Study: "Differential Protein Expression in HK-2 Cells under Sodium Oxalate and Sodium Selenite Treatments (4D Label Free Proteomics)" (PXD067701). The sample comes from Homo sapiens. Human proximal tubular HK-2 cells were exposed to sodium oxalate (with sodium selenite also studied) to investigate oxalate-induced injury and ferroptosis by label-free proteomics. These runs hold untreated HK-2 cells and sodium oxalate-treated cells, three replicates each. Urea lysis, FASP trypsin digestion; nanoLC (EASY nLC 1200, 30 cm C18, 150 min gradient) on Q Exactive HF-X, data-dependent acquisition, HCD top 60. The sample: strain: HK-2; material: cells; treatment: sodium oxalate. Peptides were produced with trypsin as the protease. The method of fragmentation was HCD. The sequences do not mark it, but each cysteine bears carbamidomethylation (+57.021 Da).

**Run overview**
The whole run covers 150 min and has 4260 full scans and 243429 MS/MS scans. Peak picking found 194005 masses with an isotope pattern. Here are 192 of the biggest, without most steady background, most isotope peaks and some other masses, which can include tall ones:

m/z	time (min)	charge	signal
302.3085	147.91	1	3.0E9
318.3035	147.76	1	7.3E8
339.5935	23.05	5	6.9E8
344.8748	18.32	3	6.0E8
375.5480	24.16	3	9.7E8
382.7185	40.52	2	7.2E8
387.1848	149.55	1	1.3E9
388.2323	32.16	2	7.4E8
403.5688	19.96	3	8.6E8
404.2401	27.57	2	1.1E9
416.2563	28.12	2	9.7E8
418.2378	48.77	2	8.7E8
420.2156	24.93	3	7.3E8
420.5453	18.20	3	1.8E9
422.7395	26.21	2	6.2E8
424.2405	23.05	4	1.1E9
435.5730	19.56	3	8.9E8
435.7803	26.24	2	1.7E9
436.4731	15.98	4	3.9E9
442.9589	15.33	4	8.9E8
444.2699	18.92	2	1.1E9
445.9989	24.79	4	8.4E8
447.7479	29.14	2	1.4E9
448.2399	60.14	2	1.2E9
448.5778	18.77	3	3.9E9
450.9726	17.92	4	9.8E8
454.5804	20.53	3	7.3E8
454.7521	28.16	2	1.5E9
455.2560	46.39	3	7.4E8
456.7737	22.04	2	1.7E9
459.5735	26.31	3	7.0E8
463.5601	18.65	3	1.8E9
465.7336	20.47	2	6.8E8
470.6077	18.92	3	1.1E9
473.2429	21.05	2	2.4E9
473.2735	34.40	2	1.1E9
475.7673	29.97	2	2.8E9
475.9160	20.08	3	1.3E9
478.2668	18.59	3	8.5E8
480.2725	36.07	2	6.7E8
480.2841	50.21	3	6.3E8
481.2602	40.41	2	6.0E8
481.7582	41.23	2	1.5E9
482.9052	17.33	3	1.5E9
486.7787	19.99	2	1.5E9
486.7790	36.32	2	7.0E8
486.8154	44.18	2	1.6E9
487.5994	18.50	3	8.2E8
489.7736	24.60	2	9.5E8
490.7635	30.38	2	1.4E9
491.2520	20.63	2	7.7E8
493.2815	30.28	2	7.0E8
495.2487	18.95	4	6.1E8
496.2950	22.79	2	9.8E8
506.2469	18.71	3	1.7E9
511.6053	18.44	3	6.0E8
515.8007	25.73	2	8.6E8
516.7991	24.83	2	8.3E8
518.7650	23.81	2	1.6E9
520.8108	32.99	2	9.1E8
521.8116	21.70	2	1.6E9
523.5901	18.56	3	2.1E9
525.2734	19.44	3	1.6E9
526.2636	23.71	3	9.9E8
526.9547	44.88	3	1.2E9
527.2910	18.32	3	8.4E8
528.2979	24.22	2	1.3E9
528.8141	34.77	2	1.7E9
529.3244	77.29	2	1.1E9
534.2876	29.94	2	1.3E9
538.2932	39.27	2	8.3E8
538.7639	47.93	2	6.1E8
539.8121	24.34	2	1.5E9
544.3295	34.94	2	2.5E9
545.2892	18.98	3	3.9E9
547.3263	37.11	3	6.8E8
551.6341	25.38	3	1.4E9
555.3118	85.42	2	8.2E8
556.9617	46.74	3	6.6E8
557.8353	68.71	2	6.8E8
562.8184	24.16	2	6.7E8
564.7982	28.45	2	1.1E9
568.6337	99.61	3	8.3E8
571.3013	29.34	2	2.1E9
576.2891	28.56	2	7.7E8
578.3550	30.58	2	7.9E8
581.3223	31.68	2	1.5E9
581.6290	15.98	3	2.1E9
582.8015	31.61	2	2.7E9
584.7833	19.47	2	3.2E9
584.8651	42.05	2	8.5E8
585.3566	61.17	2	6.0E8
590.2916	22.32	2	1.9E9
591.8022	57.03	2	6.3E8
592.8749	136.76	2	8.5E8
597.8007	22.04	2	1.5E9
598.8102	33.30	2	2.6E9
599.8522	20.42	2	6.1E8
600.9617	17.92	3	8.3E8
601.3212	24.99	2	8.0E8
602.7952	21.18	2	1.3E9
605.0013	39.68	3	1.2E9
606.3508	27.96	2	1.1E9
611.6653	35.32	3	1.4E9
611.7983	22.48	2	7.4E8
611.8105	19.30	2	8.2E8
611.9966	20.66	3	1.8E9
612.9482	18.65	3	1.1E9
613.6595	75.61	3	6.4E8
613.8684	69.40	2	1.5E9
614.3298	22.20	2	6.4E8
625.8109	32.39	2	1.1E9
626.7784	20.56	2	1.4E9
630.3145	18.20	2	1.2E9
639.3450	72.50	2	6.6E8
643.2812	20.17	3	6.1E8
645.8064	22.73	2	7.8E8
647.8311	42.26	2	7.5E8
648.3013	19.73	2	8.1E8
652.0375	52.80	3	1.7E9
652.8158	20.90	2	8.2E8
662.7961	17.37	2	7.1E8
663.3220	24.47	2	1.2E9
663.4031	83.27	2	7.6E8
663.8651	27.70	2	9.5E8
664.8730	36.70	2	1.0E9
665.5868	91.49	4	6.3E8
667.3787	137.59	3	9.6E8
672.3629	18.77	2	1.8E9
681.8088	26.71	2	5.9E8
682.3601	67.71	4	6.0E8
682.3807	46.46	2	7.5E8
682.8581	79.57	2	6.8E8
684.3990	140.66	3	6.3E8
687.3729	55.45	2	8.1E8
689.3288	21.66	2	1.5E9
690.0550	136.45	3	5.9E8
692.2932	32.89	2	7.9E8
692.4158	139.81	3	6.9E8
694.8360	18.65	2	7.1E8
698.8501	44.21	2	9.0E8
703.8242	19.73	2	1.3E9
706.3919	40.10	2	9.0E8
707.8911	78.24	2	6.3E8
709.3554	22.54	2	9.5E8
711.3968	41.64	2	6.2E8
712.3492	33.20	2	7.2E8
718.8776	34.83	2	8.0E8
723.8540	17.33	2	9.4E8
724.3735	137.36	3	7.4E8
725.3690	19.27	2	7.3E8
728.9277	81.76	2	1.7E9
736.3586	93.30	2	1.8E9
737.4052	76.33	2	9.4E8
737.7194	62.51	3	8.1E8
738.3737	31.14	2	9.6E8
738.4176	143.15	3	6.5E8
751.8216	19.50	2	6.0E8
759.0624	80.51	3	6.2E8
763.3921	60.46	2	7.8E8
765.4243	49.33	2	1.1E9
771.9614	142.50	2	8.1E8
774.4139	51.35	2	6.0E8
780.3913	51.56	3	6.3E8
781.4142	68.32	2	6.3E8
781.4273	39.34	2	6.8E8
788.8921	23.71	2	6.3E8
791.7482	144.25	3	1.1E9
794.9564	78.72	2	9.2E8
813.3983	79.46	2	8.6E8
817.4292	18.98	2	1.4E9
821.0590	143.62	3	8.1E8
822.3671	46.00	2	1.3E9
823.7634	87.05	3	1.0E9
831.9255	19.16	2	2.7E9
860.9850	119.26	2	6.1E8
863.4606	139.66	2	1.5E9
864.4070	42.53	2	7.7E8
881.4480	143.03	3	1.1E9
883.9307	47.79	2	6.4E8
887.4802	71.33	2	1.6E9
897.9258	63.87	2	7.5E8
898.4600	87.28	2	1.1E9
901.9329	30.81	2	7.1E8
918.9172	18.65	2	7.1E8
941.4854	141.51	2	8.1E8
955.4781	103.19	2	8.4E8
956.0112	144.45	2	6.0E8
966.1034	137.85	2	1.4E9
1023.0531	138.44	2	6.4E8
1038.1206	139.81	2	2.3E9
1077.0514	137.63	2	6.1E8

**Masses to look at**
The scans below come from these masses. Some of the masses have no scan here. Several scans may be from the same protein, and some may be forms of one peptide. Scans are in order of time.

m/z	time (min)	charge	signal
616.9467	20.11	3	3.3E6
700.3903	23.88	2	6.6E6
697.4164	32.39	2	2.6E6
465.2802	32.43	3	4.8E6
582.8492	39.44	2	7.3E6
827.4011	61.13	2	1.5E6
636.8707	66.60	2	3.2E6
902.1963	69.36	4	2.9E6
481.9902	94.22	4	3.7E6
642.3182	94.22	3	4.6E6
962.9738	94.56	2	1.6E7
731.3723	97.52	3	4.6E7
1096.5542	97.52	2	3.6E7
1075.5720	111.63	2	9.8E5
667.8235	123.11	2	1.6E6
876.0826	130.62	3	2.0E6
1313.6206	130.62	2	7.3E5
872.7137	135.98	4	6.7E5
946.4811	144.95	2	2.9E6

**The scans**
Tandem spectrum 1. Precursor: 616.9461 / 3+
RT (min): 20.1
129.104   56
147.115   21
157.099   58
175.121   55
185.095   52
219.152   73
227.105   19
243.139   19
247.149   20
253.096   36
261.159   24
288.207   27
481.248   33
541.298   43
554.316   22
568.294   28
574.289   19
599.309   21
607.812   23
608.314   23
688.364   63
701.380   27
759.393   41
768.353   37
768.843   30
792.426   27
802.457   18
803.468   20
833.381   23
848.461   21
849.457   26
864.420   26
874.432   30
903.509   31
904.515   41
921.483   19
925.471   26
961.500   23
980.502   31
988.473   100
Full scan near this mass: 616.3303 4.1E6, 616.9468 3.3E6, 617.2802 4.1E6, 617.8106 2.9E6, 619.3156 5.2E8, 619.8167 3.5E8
Possible sequences:
  SPESMDNYSHFHELR | 0.90
From: Ankycorbin (RAI14, Q9P0K7)
Fragment assignments:
175.121 → y1+
288.207 → y2+
554.316 → y4+
701.380 → y5+
925.471 → y7+
768.353 → y12++
185.095 → b2+
157.099 → a2+

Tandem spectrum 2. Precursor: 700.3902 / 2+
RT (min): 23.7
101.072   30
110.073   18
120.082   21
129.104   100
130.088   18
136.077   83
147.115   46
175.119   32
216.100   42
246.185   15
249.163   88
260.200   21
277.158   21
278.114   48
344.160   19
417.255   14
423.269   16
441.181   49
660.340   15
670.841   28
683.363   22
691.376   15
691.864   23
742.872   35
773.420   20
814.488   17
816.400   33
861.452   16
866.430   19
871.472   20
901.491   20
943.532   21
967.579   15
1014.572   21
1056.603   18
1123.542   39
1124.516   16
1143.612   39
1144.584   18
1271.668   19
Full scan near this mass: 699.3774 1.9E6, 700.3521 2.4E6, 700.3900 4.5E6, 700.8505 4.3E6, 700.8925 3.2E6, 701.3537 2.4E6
Possible sequences:
  SQQLEALQQQVK | 0.99
From: Ankycorbin (RAI14, Q9P0K7)
Fragment assignments:
147.115 → y1+
246.185 → y2+
814.488 → y7+
943.532 → y8+
216.100 → b2+
344.160 → b3+
129.104 → y1-H2O+
130.088 → y1-NH3+
101.072 → imm Q

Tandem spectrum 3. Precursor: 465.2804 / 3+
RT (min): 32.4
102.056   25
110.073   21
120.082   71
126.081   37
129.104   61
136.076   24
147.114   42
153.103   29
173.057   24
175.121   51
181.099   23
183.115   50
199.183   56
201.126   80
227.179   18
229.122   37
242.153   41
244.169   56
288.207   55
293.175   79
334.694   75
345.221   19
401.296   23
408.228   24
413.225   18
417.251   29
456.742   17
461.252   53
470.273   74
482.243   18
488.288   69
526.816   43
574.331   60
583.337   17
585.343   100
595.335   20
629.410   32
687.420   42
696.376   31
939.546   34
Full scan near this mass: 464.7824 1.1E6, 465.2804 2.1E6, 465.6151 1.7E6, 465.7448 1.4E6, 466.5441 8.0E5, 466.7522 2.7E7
Possible sequences:
  EVIIGSTHVLTPK | 0.90
From: Syntaxin-binding protein 3 (STXBP3, O00186)
Fragment assignments:
147.114 → y1+
244.169 → y2+
345.221 → y3+
939.546 → y9+
470.273 → y9++
526.816 → y10++
229.122 → b2+
129.104 → y1-H2O+
102.056 → a1+
201.126 → a2+
110.073 → imm H

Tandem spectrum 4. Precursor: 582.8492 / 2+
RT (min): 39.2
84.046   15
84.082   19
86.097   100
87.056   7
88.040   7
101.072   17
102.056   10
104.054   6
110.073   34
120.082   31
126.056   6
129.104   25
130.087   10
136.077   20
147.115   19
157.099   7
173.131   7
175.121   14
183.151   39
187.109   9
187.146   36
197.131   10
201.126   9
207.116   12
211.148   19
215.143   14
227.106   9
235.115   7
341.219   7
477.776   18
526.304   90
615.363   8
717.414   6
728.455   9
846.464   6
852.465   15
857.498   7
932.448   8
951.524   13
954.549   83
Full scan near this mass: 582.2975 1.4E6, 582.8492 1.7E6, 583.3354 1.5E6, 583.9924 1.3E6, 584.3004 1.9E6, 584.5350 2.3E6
Possible sequences:
  LPPEIQLAQR | 0.99
From: Ribosomal RNA processing protein 1 homolog A (RRP1, P56182)
Fragment assignments:
175.121 → y1+
615.363 → y5+
728.455 → y6+
857.498 → y7+
954.549 → y8+
477.776 → y8++
526.304 → y9++
211.148 → b2+
183.151 → a2+
227.106 → internal PE
84.046 → imm E-H2O
86.097 → imm L/I
101.072 → imm Q
102.056 → imm E

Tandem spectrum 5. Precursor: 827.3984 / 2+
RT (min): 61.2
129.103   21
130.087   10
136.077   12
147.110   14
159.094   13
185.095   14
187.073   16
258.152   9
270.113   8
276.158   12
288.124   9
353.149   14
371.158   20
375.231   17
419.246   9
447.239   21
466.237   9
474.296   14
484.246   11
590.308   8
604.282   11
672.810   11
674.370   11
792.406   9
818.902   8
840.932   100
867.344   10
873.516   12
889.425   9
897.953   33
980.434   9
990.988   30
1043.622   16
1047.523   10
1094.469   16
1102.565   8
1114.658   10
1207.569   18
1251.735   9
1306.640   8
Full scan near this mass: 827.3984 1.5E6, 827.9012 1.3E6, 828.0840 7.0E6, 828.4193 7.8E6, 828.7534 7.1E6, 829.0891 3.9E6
Possible sequences:
  (pyro)-QVVHLNLAEDCMNK | 0.90
From: Syntaxin-binding protein 3 (STXBP3, O00186)
Fragment assignments:
867.344 → y7+
980.434 → y8+
1094.469 → y9+
1207.569 → y10+
604.282 → y10++
672.810 → y11++
447.239 → b4+
674.370 → b6+
1102.565 → b10+
129.103 → y1-H2O+
130.087 → y1-NH3+
419.246 → a4+
Probable co-eluting peptide: GETTLWNPGCDHAGIATQVVVEK, charge 3, m/z 828.09; its peaks: b2+ 187.073, y2+ 276.158, b3+ 288.124, y3+ 375.231, y4+ 474.296, y8+ 873.516, y10+ 1043.622, y11+ 1114.658

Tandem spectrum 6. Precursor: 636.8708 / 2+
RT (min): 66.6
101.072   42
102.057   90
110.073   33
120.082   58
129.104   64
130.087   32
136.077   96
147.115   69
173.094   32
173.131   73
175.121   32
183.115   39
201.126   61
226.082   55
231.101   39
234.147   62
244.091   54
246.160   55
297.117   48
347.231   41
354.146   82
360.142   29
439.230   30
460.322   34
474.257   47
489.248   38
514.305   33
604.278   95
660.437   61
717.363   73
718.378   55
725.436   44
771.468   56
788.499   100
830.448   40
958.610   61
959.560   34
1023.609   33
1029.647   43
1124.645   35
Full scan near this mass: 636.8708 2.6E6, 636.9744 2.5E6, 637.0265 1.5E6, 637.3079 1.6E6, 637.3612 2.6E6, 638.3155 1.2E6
Possible sequences:
  ENAGIQSLLLSK | 0.99
From: Ankycorbin (RAI14, Q9P0K7)
Fragment assignments:
147.115 → y1+
234.147 → y2+
347.231 → y3+
460.322 → y4+
660.437 → y6+
788.499 → y7+
958.610 → y9+
1029.647 → y10+
244.091 → b2+
129.104 → y1-H2O+
130.087 → y1-NH3+
771.468 → y7-NH3+
226.082 → b2-H2O+
297.117 → b3-H2O+
354.146 → b4-H2O+
102.057 → a1+
173.131 → internal SL-CO
183.115 → internal SL-H2O
201.126 → internal SL
101.072 → imm Q

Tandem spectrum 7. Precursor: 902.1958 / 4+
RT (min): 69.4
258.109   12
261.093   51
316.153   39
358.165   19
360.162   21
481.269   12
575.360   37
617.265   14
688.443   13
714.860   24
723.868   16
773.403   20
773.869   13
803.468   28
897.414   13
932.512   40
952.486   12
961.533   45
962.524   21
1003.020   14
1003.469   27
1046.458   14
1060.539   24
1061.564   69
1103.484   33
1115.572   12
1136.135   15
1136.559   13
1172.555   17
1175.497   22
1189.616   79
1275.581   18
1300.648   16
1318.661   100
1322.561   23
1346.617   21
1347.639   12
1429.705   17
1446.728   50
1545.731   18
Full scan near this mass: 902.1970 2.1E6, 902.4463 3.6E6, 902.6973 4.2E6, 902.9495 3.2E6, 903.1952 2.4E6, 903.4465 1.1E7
Possible sequences:
  TVDLGLTGNHGVVHPSLADSANKFEENTYCFGR | 0.60
From: Complex I assembly factor ACAD9, mitochondrial (ACAD9, Q9H845), if the peptide is right
Fragment assignments:
1175.497 → y9+
1322.561 → y10+
1103.484 → y19++
316.153 → b3+
1046.458 → y18-NH3++

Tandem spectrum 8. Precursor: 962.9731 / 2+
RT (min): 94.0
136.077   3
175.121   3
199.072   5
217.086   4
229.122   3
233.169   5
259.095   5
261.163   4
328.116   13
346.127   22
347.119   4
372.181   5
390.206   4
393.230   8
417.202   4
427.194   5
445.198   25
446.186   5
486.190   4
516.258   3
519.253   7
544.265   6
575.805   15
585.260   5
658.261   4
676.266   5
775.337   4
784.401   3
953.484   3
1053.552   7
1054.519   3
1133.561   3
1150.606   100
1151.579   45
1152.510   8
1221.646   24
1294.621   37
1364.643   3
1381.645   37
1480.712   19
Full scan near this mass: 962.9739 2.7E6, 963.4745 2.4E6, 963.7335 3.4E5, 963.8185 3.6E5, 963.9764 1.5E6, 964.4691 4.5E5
Possible sequences:
  DTEVVCAPPTAYIDFAR | 0.99
From: Triosephosphate isomerase (TPI1, P60174)
Fragment assignments:
175.121 → y1+
393.230 → y3+
784.401 → y6+
1053.552 → y9+
1150.606 → y10+
575.805 → y10++
1221.646 → y11+
1381.645 → y12+
1480.712 → y13+
217.086 → b2+
346.127 → b3+
445.198 → b4+
544.265 → b5+
775.337 → b7+
1133.561 → y10-NH3+
1364.643 → y12-NH3+
199.072 → b2-H2O+
328.116 → b3-H2O+
427.194 → b4-H2O+
417.202 → a4+
229.122 → internal EV
136.077 → imm Y

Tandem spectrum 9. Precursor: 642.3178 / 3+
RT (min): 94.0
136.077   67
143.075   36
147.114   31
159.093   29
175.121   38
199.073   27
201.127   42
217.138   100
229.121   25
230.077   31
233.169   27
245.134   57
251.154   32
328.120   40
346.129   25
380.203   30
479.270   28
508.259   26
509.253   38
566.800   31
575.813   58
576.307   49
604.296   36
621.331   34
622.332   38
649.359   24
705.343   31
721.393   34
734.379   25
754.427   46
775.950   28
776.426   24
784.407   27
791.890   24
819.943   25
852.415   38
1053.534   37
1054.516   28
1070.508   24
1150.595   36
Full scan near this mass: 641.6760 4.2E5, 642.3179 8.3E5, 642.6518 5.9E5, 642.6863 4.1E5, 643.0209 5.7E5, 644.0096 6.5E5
The same neutral mass as scan 8, in a different charge state and at about the same time. Recurring here: scan 8's b3+, y1+, y6+, y9+, y10+ and y10++.
Possible sequences:
  DTEVVCAPPTAYIDFAR | 0.90
From: Triosephosphate isomerase (TPI1, P60174)
Fragment assignments:
175.121 → y1+
508.259 → y4+
621.331 → y5+
784.407 → y6+
1053.534 → y9+
1150.595 → y10+
575.813 → y10++
346.129 → b3+
1070.508 → b10+
566.800 → y10-H2O++
199.073 → b2-H2O+
328.120 → b3-H2O+
136.077 → imm Y

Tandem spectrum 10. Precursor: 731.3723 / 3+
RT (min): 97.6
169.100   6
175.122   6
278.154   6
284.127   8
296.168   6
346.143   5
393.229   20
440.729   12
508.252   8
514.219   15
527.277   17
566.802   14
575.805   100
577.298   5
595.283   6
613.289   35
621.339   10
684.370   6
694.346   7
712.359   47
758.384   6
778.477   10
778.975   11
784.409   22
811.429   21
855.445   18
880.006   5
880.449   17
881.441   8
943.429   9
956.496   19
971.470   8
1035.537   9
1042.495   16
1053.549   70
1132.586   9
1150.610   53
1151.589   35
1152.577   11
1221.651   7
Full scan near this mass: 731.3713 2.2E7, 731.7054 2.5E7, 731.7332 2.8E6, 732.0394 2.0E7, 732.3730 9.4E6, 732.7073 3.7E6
Against scan 8, the neutral mass is about 267.16 Da heavier. The peaks in common include scan 8's y1+, y3+, y6+, y9+, y10+, y10++ and y11+. Shifted by that mass: that scan's b3+ to 613.289 (b6+ here), b4+ to 712.359 (b7+ here), b5+ to 811.429 (b8+ here), b7+ to 1042.495 (b10+ here).
Possible sequences:
  VPADTEVVCAPPTAYIDFAR | 0.99
From: Triosephosphate isomerase (TPI1, P60174)
Fragment assignments:
175.122 → y1+
393.229 → y3+
508.252 → y4+
621.339 → y5+
784.409 → y6+
855.445 → y7+
956.496 → y8+
1053.549 → y9+
527.277 → y9++
1150.610 → y10+
575.805 → y10++
1221.651 → y11+
613.289 → b6+
712.359 → b7+
811.429 → b8+
971.470 → b9+
1042.495 → b10+
1035.537 → y9-H2O+
1132.586 → y10-H2O+
566.802 → y10-H2O++
595.283 → b6-H2O+
694.346 → b7-H2O+
169.100 → internal PA
284.127 → internal PAD
514.219 → internal PADTE

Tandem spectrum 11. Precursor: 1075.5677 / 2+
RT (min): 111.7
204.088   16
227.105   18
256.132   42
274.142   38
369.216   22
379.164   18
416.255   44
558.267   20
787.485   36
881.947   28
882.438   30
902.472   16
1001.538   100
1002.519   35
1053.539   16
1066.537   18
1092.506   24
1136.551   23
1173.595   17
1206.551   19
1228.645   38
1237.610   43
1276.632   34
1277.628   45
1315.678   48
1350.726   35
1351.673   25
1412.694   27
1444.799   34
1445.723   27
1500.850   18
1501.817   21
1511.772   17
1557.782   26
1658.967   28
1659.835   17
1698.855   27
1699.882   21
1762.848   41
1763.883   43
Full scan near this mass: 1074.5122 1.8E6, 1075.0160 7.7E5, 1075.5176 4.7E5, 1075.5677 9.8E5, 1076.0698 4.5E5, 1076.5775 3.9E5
Possible sequences:
  QSYLTLESGAVPLLEDTASR | 0.90
From: Nesprin-2 (SYNE2, Q8WXH0)
Fragment assignments:
1001.538 → y9+
1228.645 → y12+
1315.678 → y13+
1557.782 → y15+
379.164 → b3+
1002.519 → y19-H2O++
1698.855 → b16-H2O+
1066.537 → precursor-H2O++

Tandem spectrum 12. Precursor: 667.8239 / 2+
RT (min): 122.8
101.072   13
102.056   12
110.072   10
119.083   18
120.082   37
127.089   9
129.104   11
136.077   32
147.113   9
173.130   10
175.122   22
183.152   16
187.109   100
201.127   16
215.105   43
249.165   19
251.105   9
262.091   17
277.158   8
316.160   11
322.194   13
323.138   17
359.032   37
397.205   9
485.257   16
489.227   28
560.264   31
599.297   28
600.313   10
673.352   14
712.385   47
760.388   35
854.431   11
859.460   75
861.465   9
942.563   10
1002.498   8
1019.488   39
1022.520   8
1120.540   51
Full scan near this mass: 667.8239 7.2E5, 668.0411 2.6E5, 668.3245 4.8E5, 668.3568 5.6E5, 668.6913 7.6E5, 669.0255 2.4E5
Possible sequences:
  DVTCFLNYFR | 0.99
From: C-type lectin domain family 4 member E (CLEC4E, Q9ULY5)
Fragment assignments:
175.122 → y1+
322.194 → y2+
485.257 → y3+
599.297 → y4+
712.385 → y5+
859.460 → y6+
1019.488 → y7+
1120.540 → y8+
215.105 → b2+
187.109 → a2+
173.130 → internal VT-CO
201.127 → internal VT
262.091 → internal TC
120.082 → imm F
136.077 → imm Y

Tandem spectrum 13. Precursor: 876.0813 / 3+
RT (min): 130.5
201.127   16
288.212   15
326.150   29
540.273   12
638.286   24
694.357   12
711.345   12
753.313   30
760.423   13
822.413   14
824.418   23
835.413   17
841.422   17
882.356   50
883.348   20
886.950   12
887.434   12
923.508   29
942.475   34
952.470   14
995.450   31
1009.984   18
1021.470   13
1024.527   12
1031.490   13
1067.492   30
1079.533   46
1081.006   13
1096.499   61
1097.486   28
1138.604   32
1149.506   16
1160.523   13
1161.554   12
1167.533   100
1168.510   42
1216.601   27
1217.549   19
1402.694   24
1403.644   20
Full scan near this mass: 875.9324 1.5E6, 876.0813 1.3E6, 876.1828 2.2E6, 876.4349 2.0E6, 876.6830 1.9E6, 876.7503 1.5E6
Possible sequences:
  SLSFWDVGEPNNIATLEDCATMR | 0.90
From: C-type lectin domain family 4 member E (CLEC4E, Q9ULY5)
Fragment assignments:
638.286 → y5+
753.313 → y6+
882.356 → y7+
995.450 → y8+
1167.533 → y10+
1096.499 → y19++
201.127 → b2+
835.413 → b7+
1021.470 → b9+
326.150 → internal PNN

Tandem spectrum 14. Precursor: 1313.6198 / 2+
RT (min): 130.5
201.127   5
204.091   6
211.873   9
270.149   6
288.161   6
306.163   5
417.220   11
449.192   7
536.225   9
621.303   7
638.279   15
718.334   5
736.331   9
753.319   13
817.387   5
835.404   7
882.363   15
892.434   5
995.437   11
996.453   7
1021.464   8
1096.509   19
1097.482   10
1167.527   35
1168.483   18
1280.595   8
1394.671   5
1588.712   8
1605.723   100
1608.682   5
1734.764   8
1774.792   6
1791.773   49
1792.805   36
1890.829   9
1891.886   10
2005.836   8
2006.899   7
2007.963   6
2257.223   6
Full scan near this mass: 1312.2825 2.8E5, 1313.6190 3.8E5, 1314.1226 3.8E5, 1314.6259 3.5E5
The same neutral mass as scan 13, in a different charge state and at about the same time. Shared peaks include scan 13's b7+, b9+, y5+, y8+, y10+ and y19++.
Possible sequences:
  SLSFWDVGEPNNIATLEDCATMR | 0.99
From: C-type lectin domain family 4 member E (CLEC4E, Q9ULY5)
Fragment assignments:
306.163 → y2+
638.279 → y5+
995.437 → y8+
1167.527 → y10+
1280.595 → y11+
1605.723 → y14+
1734.764 → y15+
1791.773 → y16+
1096.509 → y19++
621.303 → b5+
736.331 → b6+
835.404 → b7+
892.434 → b8+
1021.464 → b9+
1588.712 → y14-NH3+
1774.792 → y16-NH3+
270.149 → b3-H2O+
417.220 → b4-H2O+
817.387 → b7-H2O+

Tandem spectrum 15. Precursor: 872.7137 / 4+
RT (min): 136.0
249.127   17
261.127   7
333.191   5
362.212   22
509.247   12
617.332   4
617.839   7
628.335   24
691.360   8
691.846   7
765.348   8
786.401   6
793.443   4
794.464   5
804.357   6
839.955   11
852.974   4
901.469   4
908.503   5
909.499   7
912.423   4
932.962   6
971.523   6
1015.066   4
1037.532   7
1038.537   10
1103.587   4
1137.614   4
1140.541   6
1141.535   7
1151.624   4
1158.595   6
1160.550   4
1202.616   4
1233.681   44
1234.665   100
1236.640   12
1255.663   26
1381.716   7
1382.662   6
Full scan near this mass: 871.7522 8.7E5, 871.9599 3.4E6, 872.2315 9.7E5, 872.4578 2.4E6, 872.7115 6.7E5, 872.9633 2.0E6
Possible sequences:
  WGPGGPAGLHTLDLSYNQLAALPPCTGPALSSLR | 0.60
From: Leucine-rich repeat neuronal protein 4 (LRRN4, Q8WUT4), if the peptide is right
Fragment assignments:
1158.595 → y11+
1255.663 → y12+
628.335 → y12++
932.962 → b18++

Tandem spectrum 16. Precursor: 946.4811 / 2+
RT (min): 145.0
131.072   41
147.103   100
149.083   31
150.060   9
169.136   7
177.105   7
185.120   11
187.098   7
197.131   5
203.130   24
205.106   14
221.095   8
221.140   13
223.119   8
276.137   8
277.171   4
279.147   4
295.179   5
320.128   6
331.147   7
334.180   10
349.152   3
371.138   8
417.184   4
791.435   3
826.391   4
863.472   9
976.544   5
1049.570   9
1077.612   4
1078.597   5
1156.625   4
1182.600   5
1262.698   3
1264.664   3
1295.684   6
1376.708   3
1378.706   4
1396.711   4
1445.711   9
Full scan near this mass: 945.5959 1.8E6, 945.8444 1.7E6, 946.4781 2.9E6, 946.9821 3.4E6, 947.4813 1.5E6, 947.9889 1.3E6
Possible sequences:
  GFDPVSTVLHELTFQAM | 0.90
From: Syntaxin-binding protein 3 (STXBP3, O00186)
Fragment assignments:
150.060 → y1+
221.095 → y2+
349.152 → y3+
1376.708 → y12+
320.128 → b3+
417.184 → b4+
1182.600 → b11+
1295.684 → b12+
1396.711 → b13+
331.147 → y3-H2O+
1378.706 → b13-H2O+
177.105 → a2+

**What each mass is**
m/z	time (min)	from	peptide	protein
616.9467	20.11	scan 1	SPESMDNYSHFHELR	RAI14
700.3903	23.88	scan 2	SQQLEALQQQVK	RAI14
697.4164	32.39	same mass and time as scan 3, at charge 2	EVIIGSTHVLTPK	STXBP3
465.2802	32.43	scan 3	EVIIGSTHVLTPK	STXBP3
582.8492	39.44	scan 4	LPPEIQLAQR	RRP1
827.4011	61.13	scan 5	(pyro)-QVVHLNLAEDCMNK	STXBP3
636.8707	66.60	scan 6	ENAGIQSLLLSK	RAI14
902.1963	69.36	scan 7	TVDLGLTGNHGVVHPSLADSANKFEENTYCFGR (uncertain)	ACAD9, if the peptide is right
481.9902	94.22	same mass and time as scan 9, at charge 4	DTEVVCAPPTAYIDFAR	TPI1
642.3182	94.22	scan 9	DTEVVCAPPTAYIDFAR	TPI1
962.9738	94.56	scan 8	DTEVVCAPPTAYIDFAR	TPI1
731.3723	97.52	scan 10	VPADTEVVCAPPTAYIDFAR	TPI1
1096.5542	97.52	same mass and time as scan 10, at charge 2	VPADTEVVCAPPTAYIDFAR	TPI1
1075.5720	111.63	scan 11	QSYLTLESGAVPLLEDTASR	SYNE2
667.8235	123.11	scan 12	DVTCFLNYFR	CLEC4E
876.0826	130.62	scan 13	SLSFWDVGEPNNIATLEDCATMR	CLEC4E
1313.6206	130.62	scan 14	SLSFWDVGEPNNIATLEDCATMR	CLEC4E
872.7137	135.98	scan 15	WGPGGPAGLHTLDLSYNQLAALPPCTGPALSSLR (uncertain)	LRRN4, if the peptide is right
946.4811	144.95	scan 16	GFDPVSTVLHELTFQAM	STXBP3

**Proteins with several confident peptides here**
- Scans 1, 2 and 6: 3 peptides of Ankycorbin (RAI14, Q9P0K7). These scans cover residues 229-240, 512-526 and 915-926 of its 980 residues.
- Scans 3, 5 and 16: 3 peptides of Syntaxin-binding protein 3 (STXBP3, O00186). These scans cover residues 241-257, 344-357 and 558-570 of its 592 residues.
- Scans 8, 9 and 10: 2 peptides of Triosephosphate isomerase (TPI1, P60174). These scans cover residues 34-53 of its 249 residues.
- Scans 12, 13 and 14: 2 peptides of C-type lectin domain family 4 member E (CLEC4E, Q9ULY5). These scans cover residues 161-183 and 194-203 of its 219 residues.